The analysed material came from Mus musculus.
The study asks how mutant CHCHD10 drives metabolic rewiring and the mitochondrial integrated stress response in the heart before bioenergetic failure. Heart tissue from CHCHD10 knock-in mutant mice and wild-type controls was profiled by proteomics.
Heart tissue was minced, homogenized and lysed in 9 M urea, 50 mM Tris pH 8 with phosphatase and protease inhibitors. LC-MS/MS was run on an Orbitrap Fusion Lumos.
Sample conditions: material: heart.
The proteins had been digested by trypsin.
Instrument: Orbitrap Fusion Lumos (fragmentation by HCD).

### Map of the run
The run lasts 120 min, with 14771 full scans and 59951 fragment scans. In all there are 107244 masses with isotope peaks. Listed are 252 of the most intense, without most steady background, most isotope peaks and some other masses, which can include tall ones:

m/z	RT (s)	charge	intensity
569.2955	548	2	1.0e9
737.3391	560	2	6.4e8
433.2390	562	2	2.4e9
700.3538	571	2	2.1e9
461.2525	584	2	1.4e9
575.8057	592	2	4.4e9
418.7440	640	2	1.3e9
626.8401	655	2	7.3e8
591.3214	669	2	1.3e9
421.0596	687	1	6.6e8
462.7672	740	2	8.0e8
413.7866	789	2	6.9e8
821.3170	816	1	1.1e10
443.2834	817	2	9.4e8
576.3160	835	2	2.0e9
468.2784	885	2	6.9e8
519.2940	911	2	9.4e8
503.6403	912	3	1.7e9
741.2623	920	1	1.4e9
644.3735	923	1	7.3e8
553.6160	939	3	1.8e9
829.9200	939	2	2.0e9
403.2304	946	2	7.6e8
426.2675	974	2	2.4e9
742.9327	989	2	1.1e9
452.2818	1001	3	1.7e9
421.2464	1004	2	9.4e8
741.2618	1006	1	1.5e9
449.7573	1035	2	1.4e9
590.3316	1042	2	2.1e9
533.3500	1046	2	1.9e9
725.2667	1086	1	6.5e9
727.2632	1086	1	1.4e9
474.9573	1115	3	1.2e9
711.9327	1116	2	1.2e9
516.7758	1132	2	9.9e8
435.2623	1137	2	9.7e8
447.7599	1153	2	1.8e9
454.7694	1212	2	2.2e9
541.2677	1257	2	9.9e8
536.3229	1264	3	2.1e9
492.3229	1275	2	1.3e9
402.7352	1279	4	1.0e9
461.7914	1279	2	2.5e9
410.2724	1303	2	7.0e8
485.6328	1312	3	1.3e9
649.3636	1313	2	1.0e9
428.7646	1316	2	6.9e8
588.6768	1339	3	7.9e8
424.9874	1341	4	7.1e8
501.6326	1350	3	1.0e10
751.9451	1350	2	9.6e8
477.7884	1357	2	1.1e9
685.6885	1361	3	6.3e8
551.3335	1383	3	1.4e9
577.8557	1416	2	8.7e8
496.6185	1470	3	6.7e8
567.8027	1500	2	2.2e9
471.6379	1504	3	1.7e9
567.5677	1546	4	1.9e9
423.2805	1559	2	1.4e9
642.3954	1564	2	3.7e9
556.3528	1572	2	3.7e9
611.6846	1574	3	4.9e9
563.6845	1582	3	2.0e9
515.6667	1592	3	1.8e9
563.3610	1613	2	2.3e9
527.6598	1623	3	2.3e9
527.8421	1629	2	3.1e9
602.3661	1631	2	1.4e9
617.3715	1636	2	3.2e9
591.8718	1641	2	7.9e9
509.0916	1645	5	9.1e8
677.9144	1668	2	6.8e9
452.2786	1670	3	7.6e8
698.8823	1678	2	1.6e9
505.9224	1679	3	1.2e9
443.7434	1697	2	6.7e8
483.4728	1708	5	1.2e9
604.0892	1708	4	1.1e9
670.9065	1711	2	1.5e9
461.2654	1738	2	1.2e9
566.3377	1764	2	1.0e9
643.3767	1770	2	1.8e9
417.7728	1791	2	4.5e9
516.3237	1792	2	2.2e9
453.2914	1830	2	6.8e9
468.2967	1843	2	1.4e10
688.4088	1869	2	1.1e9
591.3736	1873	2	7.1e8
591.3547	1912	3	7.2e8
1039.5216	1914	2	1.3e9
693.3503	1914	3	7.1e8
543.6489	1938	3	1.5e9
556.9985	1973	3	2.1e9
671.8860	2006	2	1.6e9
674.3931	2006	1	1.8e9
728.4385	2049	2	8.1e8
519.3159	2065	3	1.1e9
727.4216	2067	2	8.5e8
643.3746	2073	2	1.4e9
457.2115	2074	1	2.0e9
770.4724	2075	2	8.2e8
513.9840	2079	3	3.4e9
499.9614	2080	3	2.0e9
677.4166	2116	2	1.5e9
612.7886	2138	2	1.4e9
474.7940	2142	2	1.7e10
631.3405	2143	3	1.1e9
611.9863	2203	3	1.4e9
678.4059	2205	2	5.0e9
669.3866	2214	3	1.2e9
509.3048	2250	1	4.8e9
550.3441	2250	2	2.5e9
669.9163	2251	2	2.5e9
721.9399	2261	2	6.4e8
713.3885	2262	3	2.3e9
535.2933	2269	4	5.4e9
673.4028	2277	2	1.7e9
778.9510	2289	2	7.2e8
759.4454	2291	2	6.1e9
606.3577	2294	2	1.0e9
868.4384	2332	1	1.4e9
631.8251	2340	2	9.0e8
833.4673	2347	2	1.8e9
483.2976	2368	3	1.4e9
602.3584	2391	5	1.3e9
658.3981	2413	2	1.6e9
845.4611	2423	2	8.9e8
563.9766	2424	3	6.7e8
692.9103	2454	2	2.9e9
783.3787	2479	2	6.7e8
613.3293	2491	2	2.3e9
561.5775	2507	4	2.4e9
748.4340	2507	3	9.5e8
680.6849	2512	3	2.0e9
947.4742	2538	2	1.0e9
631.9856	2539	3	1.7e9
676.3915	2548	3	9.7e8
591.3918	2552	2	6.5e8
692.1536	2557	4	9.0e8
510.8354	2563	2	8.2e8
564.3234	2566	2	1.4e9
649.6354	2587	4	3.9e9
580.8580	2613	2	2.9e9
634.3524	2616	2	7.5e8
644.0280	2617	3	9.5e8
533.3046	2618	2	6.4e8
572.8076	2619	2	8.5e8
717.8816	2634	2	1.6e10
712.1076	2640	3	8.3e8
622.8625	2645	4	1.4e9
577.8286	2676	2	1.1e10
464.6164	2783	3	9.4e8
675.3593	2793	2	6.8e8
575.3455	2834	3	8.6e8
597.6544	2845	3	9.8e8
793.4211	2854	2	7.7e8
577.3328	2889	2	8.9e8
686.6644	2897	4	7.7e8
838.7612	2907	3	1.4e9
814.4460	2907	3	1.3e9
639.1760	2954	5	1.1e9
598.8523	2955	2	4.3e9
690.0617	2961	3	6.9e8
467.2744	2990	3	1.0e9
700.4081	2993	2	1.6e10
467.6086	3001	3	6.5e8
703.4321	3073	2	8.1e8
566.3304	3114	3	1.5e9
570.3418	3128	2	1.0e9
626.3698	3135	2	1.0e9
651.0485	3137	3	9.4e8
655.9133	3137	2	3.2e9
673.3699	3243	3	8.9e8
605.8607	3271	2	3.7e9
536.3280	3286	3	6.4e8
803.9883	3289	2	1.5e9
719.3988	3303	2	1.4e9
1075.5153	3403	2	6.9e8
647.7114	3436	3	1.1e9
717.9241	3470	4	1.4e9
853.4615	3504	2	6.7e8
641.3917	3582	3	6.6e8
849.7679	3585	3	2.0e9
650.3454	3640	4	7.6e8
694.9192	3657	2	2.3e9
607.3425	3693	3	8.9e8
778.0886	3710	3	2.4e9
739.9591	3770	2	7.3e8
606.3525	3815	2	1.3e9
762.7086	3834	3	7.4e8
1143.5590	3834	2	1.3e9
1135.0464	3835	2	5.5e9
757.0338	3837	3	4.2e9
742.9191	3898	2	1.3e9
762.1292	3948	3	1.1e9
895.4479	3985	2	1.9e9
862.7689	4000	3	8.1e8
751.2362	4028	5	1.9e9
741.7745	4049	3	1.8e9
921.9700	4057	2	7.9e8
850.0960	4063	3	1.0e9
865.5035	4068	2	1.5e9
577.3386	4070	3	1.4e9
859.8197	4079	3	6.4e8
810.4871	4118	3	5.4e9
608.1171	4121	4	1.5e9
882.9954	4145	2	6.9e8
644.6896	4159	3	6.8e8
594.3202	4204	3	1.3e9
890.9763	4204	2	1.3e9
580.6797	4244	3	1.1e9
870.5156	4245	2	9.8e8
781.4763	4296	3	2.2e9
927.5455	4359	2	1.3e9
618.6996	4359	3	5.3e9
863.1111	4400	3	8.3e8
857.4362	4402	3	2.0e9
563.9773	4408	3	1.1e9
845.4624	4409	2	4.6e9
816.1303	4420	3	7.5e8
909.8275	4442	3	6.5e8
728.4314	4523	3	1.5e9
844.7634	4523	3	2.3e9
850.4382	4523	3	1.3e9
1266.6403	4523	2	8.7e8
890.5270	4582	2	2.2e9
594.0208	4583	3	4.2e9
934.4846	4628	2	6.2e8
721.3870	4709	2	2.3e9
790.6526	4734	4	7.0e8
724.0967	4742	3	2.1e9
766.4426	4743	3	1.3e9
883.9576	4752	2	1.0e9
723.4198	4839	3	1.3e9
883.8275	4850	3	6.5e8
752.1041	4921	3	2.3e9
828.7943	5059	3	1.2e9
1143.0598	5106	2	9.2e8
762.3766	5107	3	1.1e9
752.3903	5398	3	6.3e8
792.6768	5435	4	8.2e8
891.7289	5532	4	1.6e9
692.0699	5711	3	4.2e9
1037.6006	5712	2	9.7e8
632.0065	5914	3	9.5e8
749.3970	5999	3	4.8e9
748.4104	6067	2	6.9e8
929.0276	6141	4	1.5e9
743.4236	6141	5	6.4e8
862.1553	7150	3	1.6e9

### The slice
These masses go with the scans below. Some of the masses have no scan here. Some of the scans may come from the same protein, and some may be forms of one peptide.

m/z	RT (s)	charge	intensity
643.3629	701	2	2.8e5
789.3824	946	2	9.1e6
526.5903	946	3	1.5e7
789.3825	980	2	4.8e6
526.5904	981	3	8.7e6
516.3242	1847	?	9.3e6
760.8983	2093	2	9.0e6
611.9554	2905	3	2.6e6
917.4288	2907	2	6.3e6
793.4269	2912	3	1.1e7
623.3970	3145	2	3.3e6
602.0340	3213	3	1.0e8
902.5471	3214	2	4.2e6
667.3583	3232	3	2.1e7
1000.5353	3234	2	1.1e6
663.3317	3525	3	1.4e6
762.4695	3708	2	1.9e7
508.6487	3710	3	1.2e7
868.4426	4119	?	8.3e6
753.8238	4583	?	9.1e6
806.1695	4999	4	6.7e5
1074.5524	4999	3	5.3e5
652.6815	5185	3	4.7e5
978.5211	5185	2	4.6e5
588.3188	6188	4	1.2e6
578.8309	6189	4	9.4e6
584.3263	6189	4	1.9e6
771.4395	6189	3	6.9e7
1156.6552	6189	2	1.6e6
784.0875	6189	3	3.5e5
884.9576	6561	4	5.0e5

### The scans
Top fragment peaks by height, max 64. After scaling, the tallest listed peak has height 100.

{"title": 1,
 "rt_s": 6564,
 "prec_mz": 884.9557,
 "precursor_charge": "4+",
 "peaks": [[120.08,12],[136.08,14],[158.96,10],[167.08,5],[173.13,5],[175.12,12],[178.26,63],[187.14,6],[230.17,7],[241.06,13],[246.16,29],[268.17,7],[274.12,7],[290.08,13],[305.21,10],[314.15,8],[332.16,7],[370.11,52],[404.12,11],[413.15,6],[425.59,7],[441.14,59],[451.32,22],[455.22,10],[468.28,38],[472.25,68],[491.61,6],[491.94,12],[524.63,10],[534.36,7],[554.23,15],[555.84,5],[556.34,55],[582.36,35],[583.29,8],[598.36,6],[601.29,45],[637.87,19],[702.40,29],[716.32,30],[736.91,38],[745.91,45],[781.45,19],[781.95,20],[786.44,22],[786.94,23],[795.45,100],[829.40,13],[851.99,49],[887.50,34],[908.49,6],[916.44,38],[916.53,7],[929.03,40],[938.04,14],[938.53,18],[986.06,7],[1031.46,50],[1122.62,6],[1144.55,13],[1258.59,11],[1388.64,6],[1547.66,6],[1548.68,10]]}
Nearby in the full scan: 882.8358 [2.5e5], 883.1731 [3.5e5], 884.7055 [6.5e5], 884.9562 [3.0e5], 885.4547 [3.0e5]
Rank 1: [TMTpro]-YPNK[TMTpro]YESVIATLC[Carbamidomethyl]ENLDSLDEPEAR at M+2, secure
Source protein: AP-1 complex subunit beta-1 (Ap1b1, O35643)
Peak labels: 136.08 imm Y, 175.12 y1, 246.16 y2, 274.12 int LC[Carbamidomethyl], 290.08 int C[Carbamidomethyl]E, 305.21 cleaved tag, 404.12 int C[Carbamidomethyl]EN, 455.22 y4-NH3, 468.28 b1, 472.25 y4, 556.34 b4(2+), 583.29 y5-H2O, 601.29 y5, 637.87 b5(2+), 702.40 b6(2+), 716.32 y6, 736.91 b7-H2O(2+), 745.91 b7(2+), 786.44 b8-H2O(2+), 786.94 b8-H2O(2+) iso1, 795.45 b8(2+), 829.40 y7, 851.99 b9(2+), 887.50 b10(2+), 916.44 y8, 929.03 b11-H2O(2+), 938.04 b11(2+), 938.53 b11(2+) iso1, 986.06 b12-NH3(2+), 1031.46 y9, 1144.55 y10, 1258.59 y11, 1547.66 y13, 1548.68 y13 iso1

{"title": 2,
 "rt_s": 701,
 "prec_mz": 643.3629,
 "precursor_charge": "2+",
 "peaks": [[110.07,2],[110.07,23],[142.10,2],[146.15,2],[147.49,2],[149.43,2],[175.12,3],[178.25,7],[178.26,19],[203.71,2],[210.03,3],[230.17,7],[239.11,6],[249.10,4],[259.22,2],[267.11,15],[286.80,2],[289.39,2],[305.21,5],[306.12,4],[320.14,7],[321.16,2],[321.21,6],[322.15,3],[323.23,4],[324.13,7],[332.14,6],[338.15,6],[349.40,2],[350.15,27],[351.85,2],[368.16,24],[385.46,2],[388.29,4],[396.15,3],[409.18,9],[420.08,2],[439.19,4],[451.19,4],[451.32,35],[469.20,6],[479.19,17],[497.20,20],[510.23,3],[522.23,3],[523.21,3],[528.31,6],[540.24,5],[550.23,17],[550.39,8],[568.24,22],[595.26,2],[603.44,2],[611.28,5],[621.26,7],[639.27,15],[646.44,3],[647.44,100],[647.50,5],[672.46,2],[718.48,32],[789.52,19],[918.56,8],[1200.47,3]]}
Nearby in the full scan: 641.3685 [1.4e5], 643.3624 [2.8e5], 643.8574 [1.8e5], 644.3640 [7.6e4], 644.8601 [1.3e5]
Rank 1: ETHEAAPVK[TMTpro], probable
Source protein: Hexokinase-2 (Hk2, O08528)
Peak labels: 110.07 imm H, 239.11 int TH, 249.10 int HE-H2O, 267.11 int HE, 305.21 cleaved tag, 320.14 int HEA-H2O, 338.15 int HEA, 350.15 b3-H2O, 368.16 b3, 409.18 int HEAA, 439.19 int THEA, 451.32 y1, 469.20 a4, 479.19 b4-H2O, 497.20 b4, 528.31 y7(2+), 540.24 a5, 550.23 b5-H2O, 550.39 y2, 568.24 b5, 611.28 a6, 621.26 b6-H2O, 639.27 b6, 647.44 y3, 718.48 y4, 789.52 y5, 918.56 y6

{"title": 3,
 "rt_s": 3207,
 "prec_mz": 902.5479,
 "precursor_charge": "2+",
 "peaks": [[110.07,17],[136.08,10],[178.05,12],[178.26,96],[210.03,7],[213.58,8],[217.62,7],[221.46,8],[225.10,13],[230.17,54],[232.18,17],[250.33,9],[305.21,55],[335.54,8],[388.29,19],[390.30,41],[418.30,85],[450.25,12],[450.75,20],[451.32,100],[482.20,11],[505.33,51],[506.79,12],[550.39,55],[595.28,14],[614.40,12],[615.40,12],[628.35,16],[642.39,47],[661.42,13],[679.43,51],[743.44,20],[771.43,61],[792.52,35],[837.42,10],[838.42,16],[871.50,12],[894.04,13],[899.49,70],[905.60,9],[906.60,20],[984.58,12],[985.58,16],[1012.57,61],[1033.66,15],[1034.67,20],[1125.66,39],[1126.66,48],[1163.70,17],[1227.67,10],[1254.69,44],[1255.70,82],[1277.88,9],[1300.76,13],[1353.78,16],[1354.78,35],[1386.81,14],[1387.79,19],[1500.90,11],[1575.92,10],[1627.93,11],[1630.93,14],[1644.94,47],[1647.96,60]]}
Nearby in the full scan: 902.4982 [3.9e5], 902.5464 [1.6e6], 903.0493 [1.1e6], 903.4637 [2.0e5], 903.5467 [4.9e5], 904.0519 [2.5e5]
Rank 1: [TMTpro]-LSHEQLLEVK[TMTpro], secure
Source protein: Hexokinase-2 (Hk2, O08528)
Peak labels: 110.07 imm H, 225.10 int SH, 305.21 cleaved tag, 390.30 a1, 418.30 b1, 450.25 b5(2+), 451.32 y1, 482.20 int SHEQ, 505.33 b2, 506.79 b6(2+), 550.39 y2, 614.40 a3, 642.39 b3, 661.42 y3-H2O, 679.43 y3, 743.44 a4, 771.43 b4, 792.52 y4, 871.50 a5, 894.04 p-NH3(2+), 899.49 b5, 905.60 y5, 984.58 a6, 1012.57 b6, 1033.66 y6, 1125.66 b7, 1126.66 b7 iso1, 1254.69 b8, 1353.78 b9, 1386.81 y9

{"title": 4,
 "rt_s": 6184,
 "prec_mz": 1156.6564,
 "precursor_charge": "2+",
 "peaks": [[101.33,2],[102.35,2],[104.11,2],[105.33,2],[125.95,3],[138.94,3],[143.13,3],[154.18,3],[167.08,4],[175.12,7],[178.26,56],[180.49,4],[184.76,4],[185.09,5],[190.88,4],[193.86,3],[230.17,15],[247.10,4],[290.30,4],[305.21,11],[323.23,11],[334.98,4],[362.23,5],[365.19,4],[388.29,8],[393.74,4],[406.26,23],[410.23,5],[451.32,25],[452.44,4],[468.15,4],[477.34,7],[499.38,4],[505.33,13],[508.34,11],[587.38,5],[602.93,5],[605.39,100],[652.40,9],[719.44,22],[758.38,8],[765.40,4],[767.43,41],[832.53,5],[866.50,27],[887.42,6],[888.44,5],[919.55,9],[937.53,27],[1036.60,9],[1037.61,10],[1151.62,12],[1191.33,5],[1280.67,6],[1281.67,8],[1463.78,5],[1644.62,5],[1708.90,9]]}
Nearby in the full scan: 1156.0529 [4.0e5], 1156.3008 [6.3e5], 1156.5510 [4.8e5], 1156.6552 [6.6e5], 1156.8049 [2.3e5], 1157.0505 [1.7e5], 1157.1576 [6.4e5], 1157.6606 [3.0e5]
Rank 1: [TMTpro]-TVFDVAVDELSLNPGK[TMTpro], secure
Source protein: Hexokinase-2 (Hk2, O08528)
Peak labels: 305.21 cleaved tag, 406.26 b1, 451.32 y1, 477.34 a2, 505.33 b2, 508.34 y2, 587.38 y3-H2O, 605.39 y3, 652.40 b3, 719.44 y4, 767.43 b4, 832.53 y5, 866.50 b5, 919.55 y6, 937.53 b6, 1036.60 b7, 1037.61 b7 iso1, 1151.62 b8, 1280.67 b9, 1281.67 b9 iso1

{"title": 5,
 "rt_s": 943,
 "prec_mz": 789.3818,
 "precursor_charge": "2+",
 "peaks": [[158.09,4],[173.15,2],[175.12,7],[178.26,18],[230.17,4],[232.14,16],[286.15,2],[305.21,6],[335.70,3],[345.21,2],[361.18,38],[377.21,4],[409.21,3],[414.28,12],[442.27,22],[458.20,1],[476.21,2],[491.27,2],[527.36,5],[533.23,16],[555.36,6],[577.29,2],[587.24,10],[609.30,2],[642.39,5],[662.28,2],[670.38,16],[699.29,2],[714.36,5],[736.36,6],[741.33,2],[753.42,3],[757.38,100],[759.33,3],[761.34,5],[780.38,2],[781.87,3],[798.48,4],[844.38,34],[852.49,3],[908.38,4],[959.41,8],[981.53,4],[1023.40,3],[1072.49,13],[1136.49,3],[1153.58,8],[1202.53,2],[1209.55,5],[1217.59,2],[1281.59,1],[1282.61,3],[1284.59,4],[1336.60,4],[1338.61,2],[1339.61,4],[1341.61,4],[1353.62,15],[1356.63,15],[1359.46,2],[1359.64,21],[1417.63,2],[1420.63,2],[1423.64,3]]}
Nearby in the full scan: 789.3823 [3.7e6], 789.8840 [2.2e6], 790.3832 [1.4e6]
Rank 1: [TMTpro]-HIDM[Oxidation]VEGDEGR, secure
Source protein: Hexokinase-2 (Hk2, O08528)
Peak labels: 158.09 y1-NH3, 175.12 y1, 232.14 y2, 305.21 cleaved tag, 361.18 y3, 414.28 a1, 442.27 b1, 458.20 y4-H2O, 476.21 y4, 527.36 a2, 533.23 y5, 555.36 b2, 609.30 b8(2+), 642.39 a3, 662.28 y6, 670.38 b3, 753.42 b4-CH4SO, 757.38 p-CH4SO(2+), 761.34 y7, 780.38 p-H2O(2+), 844.38 y8-CH4SO, 852.49 b5-CH4SO, 908.38 y8, 959.41 y9-CH4SO, 981.53 b6-CH4SO, 1023.40 y9, 1072.49 y10-CH4SO, 1136.49 y10, 1153.58 b8-CH4SO, 1217.59 b8

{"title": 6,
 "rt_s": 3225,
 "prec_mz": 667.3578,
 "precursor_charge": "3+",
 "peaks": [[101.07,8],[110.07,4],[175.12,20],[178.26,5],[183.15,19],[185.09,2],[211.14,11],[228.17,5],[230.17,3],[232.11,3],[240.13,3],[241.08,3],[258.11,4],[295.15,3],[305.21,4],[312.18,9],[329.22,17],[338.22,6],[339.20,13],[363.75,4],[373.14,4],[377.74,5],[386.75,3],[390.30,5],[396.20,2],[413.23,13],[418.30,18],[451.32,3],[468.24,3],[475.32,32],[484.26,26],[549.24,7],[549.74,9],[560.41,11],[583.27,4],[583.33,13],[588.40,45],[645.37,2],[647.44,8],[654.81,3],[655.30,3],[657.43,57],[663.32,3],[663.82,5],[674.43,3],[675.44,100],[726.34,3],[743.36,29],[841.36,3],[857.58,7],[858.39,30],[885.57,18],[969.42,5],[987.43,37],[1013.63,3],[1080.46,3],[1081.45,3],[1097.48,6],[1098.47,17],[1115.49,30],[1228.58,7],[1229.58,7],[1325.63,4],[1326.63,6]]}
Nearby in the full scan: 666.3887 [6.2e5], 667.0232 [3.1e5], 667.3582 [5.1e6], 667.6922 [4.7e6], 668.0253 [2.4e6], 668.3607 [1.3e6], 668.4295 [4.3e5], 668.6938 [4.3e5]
Rank 1: [TMTpro]-LGLSPLQEDC[Carbamidomethyl]VATHR, secure
Source protein: Hexokinase-2 (Hk2, O08528)
Peak labels: 101.07 imm Q, 110.07 imm H, 175.12 y1, 183.15 int PL-CO, 185.09 int SP, 211.14 int PL, 258.11 int QE, 295.15 y2-NH3, 305.21 cleaved tag, 312.18 y2, 339.20 int PLQ, 373.14 int QED, 390.30 a1, 396.20 y3-NH3, 413.23 y3, 418.30 b1, 468.24 int PLQE, 475.32 b2, 484.26 y4, 549.24 y9-H2O(2+), 549.74 y9-NH3(2+), 560.41 a3, 583.27 int PLQED, 583.33 y5, 588.40 b3, 647.44 a4, 654.81 y11-NH3(2+), 655.30 y11-NH3(2+) iso1, 657.43 b4-H2O, 663.32 y11(2+), 663.82 y11(2+) iso1, 675.44 b4, 726.34 y6-NH3, 743.36 y6, 841.36 y7-NH3, 857.58 a6, 858.39 y7, 885.57 b6, 969.42 y8-H2O, 987.43 y8, 1013.63 b7, 1097.48 y9-H2O, 1098.47 y9-NH3, 1115.49 y9, 1228.58 y10, 1229.58 y10 iso1, 1325.63 y11, 1326.63 y11 iso1

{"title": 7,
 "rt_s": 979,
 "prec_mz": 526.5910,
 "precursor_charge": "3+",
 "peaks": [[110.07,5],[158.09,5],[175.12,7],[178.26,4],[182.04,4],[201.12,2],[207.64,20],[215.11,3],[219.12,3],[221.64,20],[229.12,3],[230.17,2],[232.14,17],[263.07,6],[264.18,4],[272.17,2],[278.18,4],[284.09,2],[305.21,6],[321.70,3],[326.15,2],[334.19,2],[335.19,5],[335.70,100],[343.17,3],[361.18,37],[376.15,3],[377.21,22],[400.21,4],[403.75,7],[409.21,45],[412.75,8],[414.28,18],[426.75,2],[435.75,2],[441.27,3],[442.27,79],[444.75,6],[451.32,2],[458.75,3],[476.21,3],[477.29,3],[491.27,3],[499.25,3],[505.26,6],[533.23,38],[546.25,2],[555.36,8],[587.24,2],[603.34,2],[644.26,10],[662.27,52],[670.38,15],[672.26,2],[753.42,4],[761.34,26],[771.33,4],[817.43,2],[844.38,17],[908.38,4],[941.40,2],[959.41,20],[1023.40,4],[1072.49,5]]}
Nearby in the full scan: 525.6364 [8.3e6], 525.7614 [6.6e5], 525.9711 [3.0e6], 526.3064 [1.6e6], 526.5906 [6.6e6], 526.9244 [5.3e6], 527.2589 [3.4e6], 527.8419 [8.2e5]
Same neutral mass as scan 5, in a different charge state. Shared peaks include that scan's y2, y3, y4, y5, y6, y7, y8 and y9.
Rank 1: [TMTpro]-HIDM[Oxidation]VEGDEGR, secure
Source protein: Hexokinase-2 (Hk2, O08528)
Peak labels: 110.07 imm H, 158.09 y1-NH3, 175.12 y1, 201.12 int ID-CO, 215.11 y2-NH3, 221.64 b1(2+), 229.12 int ID, 232.14 y2, 263.07 int DM[Oxidation], 278.18 b2(2+), 305.21 cleaved tag, 335.70 b3(2+), 343.17 y3-H2O, 361.18 y3, 376.15 int IDM[Oxidation], 400.21 b4-H2O(2+), 409.21 b4(2+), 414.28 a1, 442.27 b1, 458.75 b5(2+), 476.21 y4, 505.26 p-CH4SO(3+), 533.23 y5, 555.36 b2, 644.26 y6-H2O, 662.27 y6, 670.38 b3, 753.42 b4-CH4SO, 761.34 y7, 844.38 y8-CH4SO, 908.38 y8, 959.41 y9-CH4SO, 1023.40 y9, 1072.49 y10-CH4SO

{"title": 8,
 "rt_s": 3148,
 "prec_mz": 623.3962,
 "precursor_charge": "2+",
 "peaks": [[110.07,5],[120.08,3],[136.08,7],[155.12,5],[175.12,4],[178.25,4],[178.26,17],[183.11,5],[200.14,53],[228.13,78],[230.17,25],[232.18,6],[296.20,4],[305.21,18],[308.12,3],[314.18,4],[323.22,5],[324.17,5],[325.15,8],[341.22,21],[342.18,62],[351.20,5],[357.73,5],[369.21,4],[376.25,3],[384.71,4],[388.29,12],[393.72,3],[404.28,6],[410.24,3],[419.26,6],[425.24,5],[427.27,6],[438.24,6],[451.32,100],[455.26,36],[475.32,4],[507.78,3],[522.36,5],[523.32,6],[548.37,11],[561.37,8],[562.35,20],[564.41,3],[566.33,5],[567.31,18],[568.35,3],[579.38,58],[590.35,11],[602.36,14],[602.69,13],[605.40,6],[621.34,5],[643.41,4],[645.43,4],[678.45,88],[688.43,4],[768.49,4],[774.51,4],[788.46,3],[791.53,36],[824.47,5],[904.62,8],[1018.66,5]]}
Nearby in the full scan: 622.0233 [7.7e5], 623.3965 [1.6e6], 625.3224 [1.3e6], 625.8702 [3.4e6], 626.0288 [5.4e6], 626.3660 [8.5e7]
Rank 1: NINLIVQK[TMTpro], secure
Source protein: AP-1 complex subunit beta-1 (Ap1b1, O35643) (or a close relative)
Peak labels: 200.14 a2, 228.13 b2, 305.21 cleaved tag, 314.18 a3, 324.17 b3-H2O, 325.15 b3-NH3, 341.22 int INL, 342.18 b3, 427.27 a4, 438.24 b4-NH3, 451.32 y1, 455.26 b4, 561.37 y2-H2O, 562.35 y2-NH3, 568.35 b5, 579.38 y2, 678.45 y3, 774.51 y4-NH3, 791.53 y4, 904.62 y5, 1018.66 y6

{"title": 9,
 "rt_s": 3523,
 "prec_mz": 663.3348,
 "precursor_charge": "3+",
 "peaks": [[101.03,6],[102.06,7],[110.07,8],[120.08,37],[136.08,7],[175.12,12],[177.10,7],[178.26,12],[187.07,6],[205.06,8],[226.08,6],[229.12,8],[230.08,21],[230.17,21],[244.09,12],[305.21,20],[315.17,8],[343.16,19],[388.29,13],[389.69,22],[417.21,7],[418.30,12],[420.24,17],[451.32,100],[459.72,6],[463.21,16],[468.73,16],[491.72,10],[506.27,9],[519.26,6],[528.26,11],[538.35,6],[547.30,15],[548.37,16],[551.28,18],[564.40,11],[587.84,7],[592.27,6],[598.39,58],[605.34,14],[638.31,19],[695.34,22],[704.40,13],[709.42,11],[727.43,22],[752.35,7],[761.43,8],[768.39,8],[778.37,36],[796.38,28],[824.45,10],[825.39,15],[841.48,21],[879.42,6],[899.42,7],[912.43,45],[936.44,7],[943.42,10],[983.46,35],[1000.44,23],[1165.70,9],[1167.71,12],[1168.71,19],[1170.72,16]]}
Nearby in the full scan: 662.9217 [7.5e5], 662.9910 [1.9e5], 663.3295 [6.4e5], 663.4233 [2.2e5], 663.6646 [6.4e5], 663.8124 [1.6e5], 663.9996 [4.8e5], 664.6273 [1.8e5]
Rank 1: [TMTpro]-DMSGTM[Oxidation]GFNEFK[TMTpro], probable
Source protein: Sorcin (Sri, Q6P069)
Peak labels: 102.06 imm E, 120.08 imm F, 205.06 int M[Oxidation]G, 226.08 int NE-H2O, 244.09 int NE, 305.21 cleaved tag, 420.24 b1, 451.32 y1, 551.28 b2, 598.39 y2, 638.31 b3, 695.34 b4, 709.42 y3-H2O, 727.43 y3, 768.39 a5, 778.37 b5-H2O, 796.38 b5, 824.45 y4-NH3, 841.48 y4, 879.42 b6-CH4SO, 936.44 b7-CH4SO, 943.42 b6, 1000.44 b7

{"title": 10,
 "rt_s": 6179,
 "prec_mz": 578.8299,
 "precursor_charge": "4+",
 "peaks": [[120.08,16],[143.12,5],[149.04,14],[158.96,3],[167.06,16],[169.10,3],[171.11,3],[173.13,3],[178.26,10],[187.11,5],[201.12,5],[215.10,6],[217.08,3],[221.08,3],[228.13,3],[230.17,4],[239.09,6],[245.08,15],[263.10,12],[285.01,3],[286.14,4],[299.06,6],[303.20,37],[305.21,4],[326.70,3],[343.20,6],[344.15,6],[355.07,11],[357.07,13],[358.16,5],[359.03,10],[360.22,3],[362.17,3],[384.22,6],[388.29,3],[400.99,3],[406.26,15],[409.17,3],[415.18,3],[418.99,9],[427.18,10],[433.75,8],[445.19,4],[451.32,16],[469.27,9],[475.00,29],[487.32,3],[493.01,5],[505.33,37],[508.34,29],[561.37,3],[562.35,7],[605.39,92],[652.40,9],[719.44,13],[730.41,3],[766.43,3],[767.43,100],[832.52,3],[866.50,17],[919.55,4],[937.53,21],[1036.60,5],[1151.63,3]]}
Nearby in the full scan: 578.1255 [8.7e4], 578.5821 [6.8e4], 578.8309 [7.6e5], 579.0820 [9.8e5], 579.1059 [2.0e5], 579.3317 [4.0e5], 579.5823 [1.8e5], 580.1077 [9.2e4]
Same neutral mass as scan 4, in a different charge state and at about the same time. The peaks in common include that scan's b7, b8, y1, y2, y3, y4, y5 and y6.
Rank 1: [TMTpro]-TVFDVAVDELSLNPGK[TMTpro], secure
Source protein: Hexokinase-2 (Hk2, O08528)
Peak labels: 120.08 imm F, 143.12 int VA-CO, 171.11 int VA, 173.13 int LS-CO, 187.11 int DV-CO, 201.12 int LS, 215.10 int DV, 217.08 int DE-CO, 228.13 int LN, 245.08 int DE, 263.10 int FD, 286.14 int DVA, 303.20 y3(2+), 305.21 cleaved tag, 344.15 int VDE, 358.16 int DEL, 360.22 y4(2+), 362.17 int VFD, 406.26 b1, 415.18 int AVDE, 445.19 int DELS, 451.32 y1, 487.32 b2-H2O, 505.33 b2, 508.34 y2, 605.39 y3, 652.40 b3, 719.44 y4, 767.43 b4, 832.52 y5, 866.50 b5, 919.55 y6, 937.53 b6, 1036.60 b7, 1151.63 b8

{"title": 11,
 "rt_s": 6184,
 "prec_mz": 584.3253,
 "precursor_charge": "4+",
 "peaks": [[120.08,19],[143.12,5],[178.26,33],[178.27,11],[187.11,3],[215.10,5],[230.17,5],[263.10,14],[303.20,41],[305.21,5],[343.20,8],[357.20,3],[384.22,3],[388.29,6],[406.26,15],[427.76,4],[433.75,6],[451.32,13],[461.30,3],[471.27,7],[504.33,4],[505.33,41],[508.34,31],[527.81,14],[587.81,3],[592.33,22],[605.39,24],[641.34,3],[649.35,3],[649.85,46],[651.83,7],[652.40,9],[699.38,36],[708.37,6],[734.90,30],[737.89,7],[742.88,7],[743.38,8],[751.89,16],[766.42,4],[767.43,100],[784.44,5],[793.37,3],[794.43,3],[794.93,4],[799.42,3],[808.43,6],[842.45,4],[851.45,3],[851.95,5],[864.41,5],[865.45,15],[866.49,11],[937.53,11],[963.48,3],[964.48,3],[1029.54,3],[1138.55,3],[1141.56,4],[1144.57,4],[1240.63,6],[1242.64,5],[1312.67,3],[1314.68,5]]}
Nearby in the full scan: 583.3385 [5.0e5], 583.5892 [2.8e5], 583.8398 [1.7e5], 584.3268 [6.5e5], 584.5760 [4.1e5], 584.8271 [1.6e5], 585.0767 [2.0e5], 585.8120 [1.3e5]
Rank 1: no confident match

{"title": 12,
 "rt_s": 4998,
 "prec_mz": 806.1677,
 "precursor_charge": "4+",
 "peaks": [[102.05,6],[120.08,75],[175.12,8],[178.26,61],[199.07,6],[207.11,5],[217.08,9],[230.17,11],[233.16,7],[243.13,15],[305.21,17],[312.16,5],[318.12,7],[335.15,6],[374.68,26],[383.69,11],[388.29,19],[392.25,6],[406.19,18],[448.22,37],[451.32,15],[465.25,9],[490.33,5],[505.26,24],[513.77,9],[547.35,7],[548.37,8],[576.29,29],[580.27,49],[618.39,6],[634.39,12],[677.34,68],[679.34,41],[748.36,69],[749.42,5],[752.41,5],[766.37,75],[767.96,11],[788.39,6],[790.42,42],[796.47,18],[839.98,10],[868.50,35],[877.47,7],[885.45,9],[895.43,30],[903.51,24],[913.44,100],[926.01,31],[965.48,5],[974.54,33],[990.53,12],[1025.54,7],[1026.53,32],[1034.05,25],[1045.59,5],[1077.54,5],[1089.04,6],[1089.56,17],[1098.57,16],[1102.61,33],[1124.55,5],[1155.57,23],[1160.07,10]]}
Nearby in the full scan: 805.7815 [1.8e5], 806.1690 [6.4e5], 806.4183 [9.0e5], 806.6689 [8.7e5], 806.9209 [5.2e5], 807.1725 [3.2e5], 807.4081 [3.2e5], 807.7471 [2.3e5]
Rank 1: [TMTpro]-C[Carbamidomethyl]DVSFLESEDGSGK[TMTpro]GAALITAVAC[Carbamidomethyl]R, secure
Source protein: Hexokinase-2 (Hk2, O08528)
Peak labels: 102.05 imm E, 120.08 imm F, 175.12 y1, 199.07 int ES-H2O, 217.08 int ES, 243.13 int LE, 305.21 cleaved tag, 318.12 y2-NH3, 335.15 y2, 406.19 y3, 465.25 b1, 490.33 int GK[TMTpro], 505.26 y4, 547.35 int GK[TMTpro]G, 576.29 y5, 580.27 b2, 618.39 int GK[TMTpro]GA, 634.39 int GSGK[TMTpro], 677.34 y6, 679.34 b3, 748.36 b4-H2O, 766.37 b4, 767.96 y12(2+), 790.42 y7, 796.47 y13(2+), 839.98 y14(2+), 868.50 y15(2+), 885.45 a5, 895.43 b5-H2O, 903.51 y8, 913.44 b5, 926.01 y16(2+), 974.54 y9, 990.53 y17(2+), 1025.54 y18-NH3(2+), 1026.53 b6, 1034.05 y18(2+), 1045.59 y10, 1089.04 b15(2+), 1089.56 y19-H2O(2+), 1098.57 y19(2+), 1102.61 y11, 1124.55 b16(2+), 1155.57 b7, 1160.07 b17(2+)

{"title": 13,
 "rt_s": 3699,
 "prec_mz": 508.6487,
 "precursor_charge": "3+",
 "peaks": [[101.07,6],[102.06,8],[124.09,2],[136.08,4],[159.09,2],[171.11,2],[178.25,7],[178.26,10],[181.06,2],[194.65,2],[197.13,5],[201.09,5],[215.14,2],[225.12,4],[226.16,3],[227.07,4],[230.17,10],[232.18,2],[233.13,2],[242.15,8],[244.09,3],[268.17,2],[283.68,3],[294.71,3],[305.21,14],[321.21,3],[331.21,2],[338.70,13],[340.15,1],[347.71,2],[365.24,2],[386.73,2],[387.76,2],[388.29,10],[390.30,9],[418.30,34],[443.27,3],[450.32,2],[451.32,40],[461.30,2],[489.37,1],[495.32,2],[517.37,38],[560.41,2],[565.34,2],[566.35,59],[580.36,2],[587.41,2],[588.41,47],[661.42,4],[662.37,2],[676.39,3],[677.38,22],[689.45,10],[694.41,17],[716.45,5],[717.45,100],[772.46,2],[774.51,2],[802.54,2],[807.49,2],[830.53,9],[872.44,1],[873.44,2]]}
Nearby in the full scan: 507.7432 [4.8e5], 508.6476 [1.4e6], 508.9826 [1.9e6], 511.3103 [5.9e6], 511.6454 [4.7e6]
Rank 1: [TMTpro]-IVAELQDK[TMTpro], secure
Source protein: von Willebrand factor A domain-containing protein 5A (Vwa5a, Q99KC8)
Peak labels: 101.07 imm Q, 102.06 imm E, 171.11 int VA, 201.09 int AE, 226.16 y1(2+), 242.15 int LQ, 244.09 int QD, 283.68 y2(2+), 305.21 cleaved tag, 338.70 y3-H2O(2+), 347.71 y3(2+), 390.30 a1, 418.30 b1, 451.32 y1, 489.37 a2, 517.37 b2, 560.41 a3, 566.35 y2, 588.41 b3, 676.39 y3-H2O, 677.38 y3-NH3, 689.45 a4, 694.41 y3, 717.45 b4, 802.54 a5, 807.49 y4, 830.53 b5

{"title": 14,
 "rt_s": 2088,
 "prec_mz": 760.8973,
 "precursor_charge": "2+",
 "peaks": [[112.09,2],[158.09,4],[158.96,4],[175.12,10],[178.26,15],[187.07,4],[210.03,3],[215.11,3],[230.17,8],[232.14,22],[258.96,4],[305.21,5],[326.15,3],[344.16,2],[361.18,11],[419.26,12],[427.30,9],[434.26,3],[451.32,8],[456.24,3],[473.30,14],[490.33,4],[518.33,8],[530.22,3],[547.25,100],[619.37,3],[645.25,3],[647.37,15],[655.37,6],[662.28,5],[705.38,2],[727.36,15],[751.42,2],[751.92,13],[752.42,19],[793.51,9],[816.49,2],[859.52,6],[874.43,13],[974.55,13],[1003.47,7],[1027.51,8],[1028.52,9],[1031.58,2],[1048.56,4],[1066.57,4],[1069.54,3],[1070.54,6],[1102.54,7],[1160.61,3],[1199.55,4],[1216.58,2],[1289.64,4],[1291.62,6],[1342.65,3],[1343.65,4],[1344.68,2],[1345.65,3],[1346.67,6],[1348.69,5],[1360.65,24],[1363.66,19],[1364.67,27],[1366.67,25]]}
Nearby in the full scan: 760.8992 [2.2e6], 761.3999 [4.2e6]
Rank 1: [TMTpro]-NVELVDGEEGR, secure
Source protein: Hexokinase-2 (Hk2, O08528)
Peak labels: 112.09 imm R-NH3, 158.09 y1-NH3, 175.12 y1, 187.07 int GE, 215.11 y2-NH3, 232.14 y2, 305.21 cleaved tag, 344.16 y3-NH3, 361.18 y3, 419.26 b1, 490.33 a2, 518.33 b2, 530.22 y5-NH3, 547.25 y5, 619.37 a3, 645.25 y6-NH3, 647.37 b3, 662.28 y6, 859.52 b5, 874.43 y8, 974.55 b6, 1003.47 y9, 1031.58 b7, 1102.54 y10, 1160.61 b8, 1346.67 b10

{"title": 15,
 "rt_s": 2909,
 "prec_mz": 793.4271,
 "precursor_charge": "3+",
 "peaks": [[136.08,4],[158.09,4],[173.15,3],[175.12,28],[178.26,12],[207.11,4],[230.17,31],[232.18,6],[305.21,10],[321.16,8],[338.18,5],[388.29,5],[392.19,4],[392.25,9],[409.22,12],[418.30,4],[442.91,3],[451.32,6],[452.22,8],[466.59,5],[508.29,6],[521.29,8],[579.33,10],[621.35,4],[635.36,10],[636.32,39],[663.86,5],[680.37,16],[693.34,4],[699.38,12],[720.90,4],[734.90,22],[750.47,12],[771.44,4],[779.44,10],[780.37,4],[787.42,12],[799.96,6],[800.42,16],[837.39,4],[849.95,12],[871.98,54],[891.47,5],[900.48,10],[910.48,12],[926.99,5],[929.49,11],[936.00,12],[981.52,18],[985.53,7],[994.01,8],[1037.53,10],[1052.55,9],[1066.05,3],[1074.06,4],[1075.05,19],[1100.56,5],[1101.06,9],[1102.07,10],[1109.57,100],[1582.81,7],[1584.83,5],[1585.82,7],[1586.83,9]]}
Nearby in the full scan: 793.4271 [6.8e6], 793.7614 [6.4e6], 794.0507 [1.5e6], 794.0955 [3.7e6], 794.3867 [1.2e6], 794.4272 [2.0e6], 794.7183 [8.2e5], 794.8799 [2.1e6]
Rank 1: [TMTpro]-SEDGSGK[TMTpro]GAAMVTAVAYR, secure
Source protein: Hexokinase-2 (Hk2, O08528)
Peak labels: 136.08 imm Y, 158.09 y1-NH3, 175.12 y1, 305.21 cleaved tag, 321.16 y2-NH3, 338.18 y2, 392.19 y3-NH3, 392.25 b1, 409.22 y3, 508.29 y4, 521.29 b2, 579.33 y5, 635.36 b7(2+), 636.32 b3, 663.86 b8(2+), 680.37 y6, 693.34 b4, 699.38 b9(2+), 734.90 b10(2+), 771.44 y12(2+), 779.44 y7, 780.37 b5, 787.42 p-H2O(3+), 799.96 y13(2+), 800.42 b11(2+), 837.39 b6, 849.95 b12(2+), 871.98 y15(2+), 891.47 b13-H2O(2+), 900.48 b13(2+), 910.48 y8, 926.99 b14-H2O(2+), 929.49 y16(2+), 936.00 b14(2+), 981.52 y9, 985.53 b15(2+), 994.01 y17(2+), 1052.55 y10, 1109.57 y11, 1582.81 b11-NH3

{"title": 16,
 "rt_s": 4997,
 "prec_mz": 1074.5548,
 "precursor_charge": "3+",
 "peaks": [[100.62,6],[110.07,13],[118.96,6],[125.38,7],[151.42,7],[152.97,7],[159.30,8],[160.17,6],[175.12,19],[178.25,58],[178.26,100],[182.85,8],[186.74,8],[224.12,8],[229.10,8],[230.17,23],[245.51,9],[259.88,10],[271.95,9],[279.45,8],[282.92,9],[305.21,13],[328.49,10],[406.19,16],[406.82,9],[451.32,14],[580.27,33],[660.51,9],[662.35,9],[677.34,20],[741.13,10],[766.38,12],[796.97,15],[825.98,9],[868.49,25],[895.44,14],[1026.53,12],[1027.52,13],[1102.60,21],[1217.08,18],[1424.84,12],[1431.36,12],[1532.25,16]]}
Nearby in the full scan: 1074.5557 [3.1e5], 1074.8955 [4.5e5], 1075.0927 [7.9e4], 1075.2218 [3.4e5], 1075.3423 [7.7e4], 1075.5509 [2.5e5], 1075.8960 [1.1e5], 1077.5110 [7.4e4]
The same neutral mass as scan 12, at another charge and at about the same time. Shared peaks include that scan's b2, b4, b6, y1, y3, y6, y11 and y15(2+).
Rank 1: [TMTpro]-C[Carbamidomethyl]DVSFLESEDGSGK[TMTpro]GAALITAVAC[Carbamidomethyl]R, probable
Source protein: Hexokinase-2 (Hk2, O08528)
Peak labels: 175.12 y1, 305.21 cleaved tag, 406.19 y3, 580.27 b2, 677.34 y6, 766.38 b4, 868.49 y15(2+), 895.44 b5-H2O, 1026.53 b6, 1102.60 y11

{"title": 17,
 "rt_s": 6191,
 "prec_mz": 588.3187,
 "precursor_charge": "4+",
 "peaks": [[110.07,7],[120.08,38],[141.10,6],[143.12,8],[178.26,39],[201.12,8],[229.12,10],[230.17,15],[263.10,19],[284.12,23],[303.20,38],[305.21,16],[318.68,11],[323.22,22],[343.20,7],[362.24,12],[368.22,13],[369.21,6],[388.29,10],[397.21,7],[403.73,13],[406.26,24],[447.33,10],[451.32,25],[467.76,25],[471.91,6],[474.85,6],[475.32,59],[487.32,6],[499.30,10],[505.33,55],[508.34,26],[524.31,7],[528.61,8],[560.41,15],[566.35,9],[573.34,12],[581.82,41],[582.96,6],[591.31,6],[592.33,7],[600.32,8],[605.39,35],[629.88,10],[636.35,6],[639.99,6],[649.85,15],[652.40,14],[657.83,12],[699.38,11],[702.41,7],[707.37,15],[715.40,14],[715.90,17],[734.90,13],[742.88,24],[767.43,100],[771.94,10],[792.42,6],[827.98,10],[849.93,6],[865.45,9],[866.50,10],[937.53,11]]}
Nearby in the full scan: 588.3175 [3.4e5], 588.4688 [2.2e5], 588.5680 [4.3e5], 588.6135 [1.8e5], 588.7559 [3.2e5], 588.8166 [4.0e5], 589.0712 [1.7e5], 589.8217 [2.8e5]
Compared with scan 4, the neutral mass is about 37.95 Da heavier. Shared peaks include that scan's b2, b3, b4, b5, b6, y1, y2 and y3.
Rank 1: [TMTpro]-TVFDVAVDELSLNPGK[TMTpro] with a calcium ion in place of two protons (+37.947 Da) (unlocalised), probable
Source protein: Hexokinase-2 (Hk2, O08528)
Peak labels: 120.08 imm F, 201.12 int LS, 263.10 int FD, 303.20 y3(2+), 305.21 cleaved tag, 406.26 b1, 451.32 y1, 487.32 b2-H2O, 505.33 b2, 508.34 y2, 591.31 y8-H2O(2+), 600.32 y8(2+), 605.39 y3, 652.40 b3, 657.83 y9(2+), 702.41 y4-NH3, 707.37 y10(2+), 742.88 y11(2+), 767.43 b4, 792.42 y12(2+), 849.93 y13(2+), 866.50 b5, 937.53 b6

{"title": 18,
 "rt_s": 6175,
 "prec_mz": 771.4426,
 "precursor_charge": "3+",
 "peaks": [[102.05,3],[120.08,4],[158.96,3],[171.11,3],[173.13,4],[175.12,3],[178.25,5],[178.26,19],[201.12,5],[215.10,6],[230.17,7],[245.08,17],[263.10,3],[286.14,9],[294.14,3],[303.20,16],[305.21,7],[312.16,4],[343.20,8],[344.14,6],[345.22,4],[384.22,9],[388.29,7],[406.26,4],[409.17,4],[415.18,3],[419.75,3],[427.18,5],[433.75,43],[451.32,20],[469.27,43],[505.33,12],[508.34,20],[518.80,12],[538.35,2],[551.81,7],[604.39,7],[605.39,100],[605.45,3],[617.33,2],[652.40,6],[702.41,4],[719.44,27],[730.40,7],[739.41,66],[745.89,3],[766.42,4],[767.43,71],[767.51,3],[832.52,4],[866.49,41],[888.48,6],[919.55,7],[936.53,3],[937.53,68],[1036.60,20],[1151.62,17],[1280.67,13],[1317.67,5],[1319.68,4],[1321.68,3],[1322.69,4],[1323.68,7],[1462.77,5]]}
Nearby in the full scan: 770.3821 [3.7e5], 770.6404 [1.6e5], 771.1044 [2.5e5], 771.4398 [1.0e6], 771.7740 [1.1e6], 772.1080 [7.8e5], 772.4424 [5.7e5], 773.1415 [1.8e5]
The same neutral mass as scan 4, in a different charge state and at about the same time. Shared peaks include that scan's b8, b9, y1, y2, y3, y4, y5 and y6.
Rank 1: [TMTpro]-TVFDVAVDELSLNPGK[TMTpro], secure
Source protein: Hexokinase-2 (Hk2, O08528)
Peak labels: 102.05 imm E, 120.08 imm F, 171.11 int VA, 173.13 int LS-CO, 201.12 int LS, 215.10 int DV, 245.08 int DE, 263.10 int FD, 286.14 int DVA, 303.20 y3(2+), 305.21 cleaved tag, 344.14 int VDE, 406.26 b1, 415.18 int AVDE, 451.32 y1, 505.33 b2, 508.34 y2, 605.39 y3, 652.40 b3, 702.41 y4-NH3, 719.44 y4, 767.43 b4, 832.52 y5, 866.49 b5, 919.55 y6, 937.53 b6, 1036.60 b7, 1151.62 b8, 1280.67 b9, 1462.77 b11-H2O

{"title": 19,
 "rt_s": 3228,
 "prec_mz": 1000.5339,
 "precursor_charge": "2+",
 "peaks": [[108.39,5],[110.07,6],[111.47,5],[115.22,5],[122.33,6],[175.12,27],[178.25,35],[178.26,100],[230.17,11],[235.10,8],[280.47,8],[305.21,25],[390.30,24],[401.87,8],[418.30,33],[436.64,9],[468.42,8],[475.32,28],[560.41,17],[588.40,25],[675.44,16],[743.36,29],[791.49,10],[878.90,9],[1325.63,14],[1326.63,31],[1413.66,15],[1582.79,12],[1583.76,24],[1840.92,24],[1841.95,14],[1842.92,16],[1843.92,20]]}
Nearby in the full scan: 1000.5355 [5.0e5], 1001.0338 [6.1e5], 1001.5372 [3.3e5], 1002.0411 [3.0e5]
Same neutral mass as scan 6, at another charge and at about the same time. Shared peaks include that scan's b1, b2, b3, b4, y1, y6 and y11.
Rank 1: [TMTpro]-LGLSPLQEDC[Carbamidomethyl]VATHR, probable
Source protein: Hexokinase-2 (Hk2, O08528)
Peak labels: 110.07 imm H, 175.12 y1, 305.21 cleaved tag, 390.30 a1, 418.30 b1, 475.32 b2, 560.41 a3, 588.40 b3, 675.44 b4, 743.36 y6, 1325.63 y11

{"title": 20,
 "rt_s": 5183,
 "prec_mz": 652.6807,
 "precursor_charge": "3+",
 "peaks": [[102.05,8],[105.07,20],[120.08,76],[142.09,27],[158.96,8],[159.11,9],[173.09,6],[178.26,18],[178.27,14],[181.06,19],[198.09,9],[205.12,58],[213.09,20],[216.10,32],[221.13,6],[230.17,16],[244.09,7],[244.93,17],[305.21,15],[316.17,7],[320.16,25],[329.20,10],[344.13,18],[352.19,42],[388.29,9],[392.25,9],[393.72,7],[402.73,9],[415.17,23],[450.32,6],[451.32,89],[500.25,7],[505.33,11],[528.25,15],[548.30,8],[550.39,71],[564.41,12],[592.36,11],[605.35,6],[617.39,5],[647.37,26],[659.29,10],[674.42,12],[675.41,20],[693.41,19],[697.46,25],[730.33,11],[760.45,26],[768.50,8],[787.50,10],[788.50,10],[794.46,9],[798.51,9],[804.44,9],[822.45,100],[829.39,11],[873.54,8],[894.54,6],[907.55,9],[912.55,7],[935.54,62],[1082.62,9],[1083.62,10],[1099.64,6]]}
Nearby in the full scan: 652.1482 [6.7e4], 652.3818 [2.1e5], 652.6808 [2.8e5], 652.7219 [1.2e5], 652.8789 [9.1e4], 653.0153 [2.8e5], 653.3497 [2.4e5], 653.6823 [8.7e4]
Rank 1: SQPDMAIMAVNTFVK[TMTpro], secure
Source protein: AP-1 complex subunit beta-1 (Ap1b1, O35643)
Peak labels: 120.08 imm F, 198.09 b2-H2O, 216.10 b2, 305.21 cleaved tag, 316.17 int MAI, 344.13 int PDM, 415.17 int PDMA, 451.32 y1, 528.25 int PDMAI, 550.39 y2, 659.29 int PDMAIM, 697.46 y3, 798.51 y4, 894.54 y5-H2O, 912.55 y5

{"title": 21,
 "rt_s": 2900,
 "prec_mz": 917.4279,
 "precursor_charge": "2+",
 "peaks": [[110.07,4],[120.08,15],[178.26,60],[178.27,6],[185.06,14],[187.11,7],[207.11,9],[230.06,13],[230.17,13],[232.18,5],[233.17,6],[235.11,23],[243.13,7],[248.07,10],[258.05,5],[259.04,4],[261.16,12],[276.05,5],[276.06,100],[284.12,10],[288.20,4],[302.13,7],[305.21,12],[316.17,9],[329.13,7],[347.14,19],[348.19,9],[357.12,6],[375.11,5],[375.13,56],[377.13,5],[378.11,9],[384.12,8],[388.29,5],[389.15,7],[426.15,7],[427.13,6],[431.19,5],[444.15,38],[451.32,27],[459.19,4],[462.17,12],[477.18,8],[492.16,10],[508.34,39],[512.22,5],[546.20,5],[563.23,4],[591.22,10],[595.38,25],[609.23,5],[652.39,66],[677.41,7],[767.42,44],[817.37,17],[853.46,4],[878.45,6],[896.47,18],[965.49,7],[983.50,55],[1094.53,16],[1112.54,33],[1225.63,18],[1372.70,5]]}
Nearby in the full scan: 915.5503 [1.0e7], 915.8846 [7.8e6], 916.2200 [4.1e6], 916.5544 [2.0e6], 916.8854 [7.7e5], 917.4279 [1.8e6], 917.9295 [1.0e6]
Rank 1: C[Carbamidomethyl]DVSFLESEDGSGK[TMTpro], secure
Source protein: Hexokinase-2 (Hk2, O08528)
Peak labels: 120.08 imm F, 187.11 int VS, 207.11 int SF-CO, 233.17 int FL-CO, 235.11 int SF, 243.13 int LE, 248.07 a2, 258.05 b2-H2O, 261.16 int FL, 276.06 b2, 284.12 int DVS-H2O, 302.13 int DVS, 305.21 cleaved tag, 347.14 a3, 348.19 int SFL, 357.12 b3-H2O, 375.13 b3, 444.15 b4-H2O, 451.32 y1, 462.17 b4, 508.34 y2, 591.22 b5-H2O, 595.38 y3, 609.23 b5, 652.39 y4, 767.42 y5, 878.45 y6-H2O, 896.47 y6, 965.49 y7-H2O, 983.50 y7, 1094.53 y8-H2O, 1112.54 y8, 1225.63 y9, 1372.70 y10

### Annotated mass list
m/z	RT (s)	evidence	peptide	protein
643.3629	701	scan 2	ETHEAAPVK[TMTpro]	Hk2
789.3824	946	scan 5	[TMTpro]-HIDM[Oxidation]VEGDEGR	Hk2
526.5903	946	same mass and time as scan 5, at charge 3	[TMTpro]-HIDM[Oxidation]VEGDEGR	Hk2
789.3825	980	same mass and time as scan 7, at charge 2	[TMTpro]-HIDM[Oxidation]VEGDEGR	Hk2
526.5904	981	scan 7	[TMTpro]-HIDM[Oxidation]VEGDEGR	Hk2
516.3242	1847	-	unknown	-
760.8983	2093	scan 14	[TMTpro]-NVELVDGEEGR	Hk2
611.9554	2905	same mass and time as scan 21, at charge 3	C[Carbamidomethyl]DVSFLESEDGSGK[TMTpro]	Hk2
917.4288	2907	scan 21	C[Carbamidomethyl]DVSFLESEDGSGK[TMTpro]	Hk2
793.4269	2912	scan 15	[TMTpro]-SEDGSGK[TMTpro]GAAMVTAVAYR	Hk2
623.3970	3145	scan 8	NINLIVQK[TMTpro]	Ap1b1 (or a close relative)
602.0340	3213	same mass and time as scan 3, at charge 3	[TMTpro]-LSHEQLLEVK[TMTpro]	Hk2
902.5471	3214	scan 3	[TMTpro]-LSHEQLLEVK[TMTpro]	Hk2
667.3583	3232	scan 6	[TMTpro]-LGLSPLQEDC[Carbamidomethyl]VATHR	Hk2
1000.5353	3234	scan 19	[TMTpro]-LGLSPLQEDC[Carbamidomethyl]VATHR	Hk2
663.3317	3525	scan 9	[TMTpro]-DMSGTM[Oxidation]GFNEFK[TMTpro]	Sri
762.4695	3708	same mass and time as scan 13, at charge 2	[TMTpro]-IVAELQDK[TMTpro]	Vwa5a
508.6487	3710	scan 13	[TMTpro]-IVAELQDK[TMTpro]	Vwa5a
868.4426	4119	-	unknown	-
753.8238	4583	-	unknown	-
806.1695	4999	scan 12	[TMTpro]-C[Carbamidomethyl]DVSFLESEDGSGK[TMTpro]GAALITAVAC[Carbamidomethyl]R	Hk2
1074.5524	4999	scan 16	[TMTpro]-C[Carbamidomethyl]DVSFLESEDGSGK[TMTpro]GAALITAVAC[Carbamidomethyl]R	Hk2
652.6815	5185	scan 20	SQPDMAIMAVNTFVK[TMTpro]	Ap1b1
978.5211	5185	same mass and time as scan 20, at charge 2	SQPDMAIMAVNTFVK[TMTpro]	Ap1b1
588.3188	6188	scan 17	[TMTpro]-TVFDVAVDELSLNPGK[TMTpro] with a calcium ion in place of two protons (+37.947 Da) (unlocalised)	Hk2
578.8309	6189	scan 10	[TMTpro]-TVFDVAVDELSLNPGK[TMTpro]	Hk2
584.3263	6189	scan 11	unknown	-
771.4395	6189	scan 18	[TMTpro]-TVFDVAVDELSLNPGK[TMTpro]	Hk2
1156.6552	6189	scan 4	[TMTpro]-TVFDVAVDELSLNPGK[TMTpro]	Hk2
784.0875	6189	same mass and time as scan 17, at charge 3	[TMTpro]-TVFDVAVDELSLNPGK[TMTpro] and a calcium ion in place of two protons (+37.947 Da), position not fixed by the fragments	Hk2
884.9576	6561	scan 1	[TMTpro]-YPNK[TMTpro]YESVIATLC[Carbamidomethyl]ENLDSLDEPEAR at M+2	Ap1b1

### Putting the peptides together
- Scans 1, 8 and 20: 3 peptides of AP-1 complex subunit beta-1 (Ap1b1, O35643). These scans cover residues 79-93, 305-312 and 421-445 of its 943 residues. 1 of the peptides could also come from a close relative.
- Scans 2, 3, 4, 5, 6, 7, 10, 12, 14, 15, 16, 17, 18, 19 and 21: 9 peptides of Hexokinase-2 (Hk2, O08528). These scans cover residues 244-254, 359-373, 445-462, 479-488, 502-510, 692-702, 723-738 and 886-910 of its 917 residues.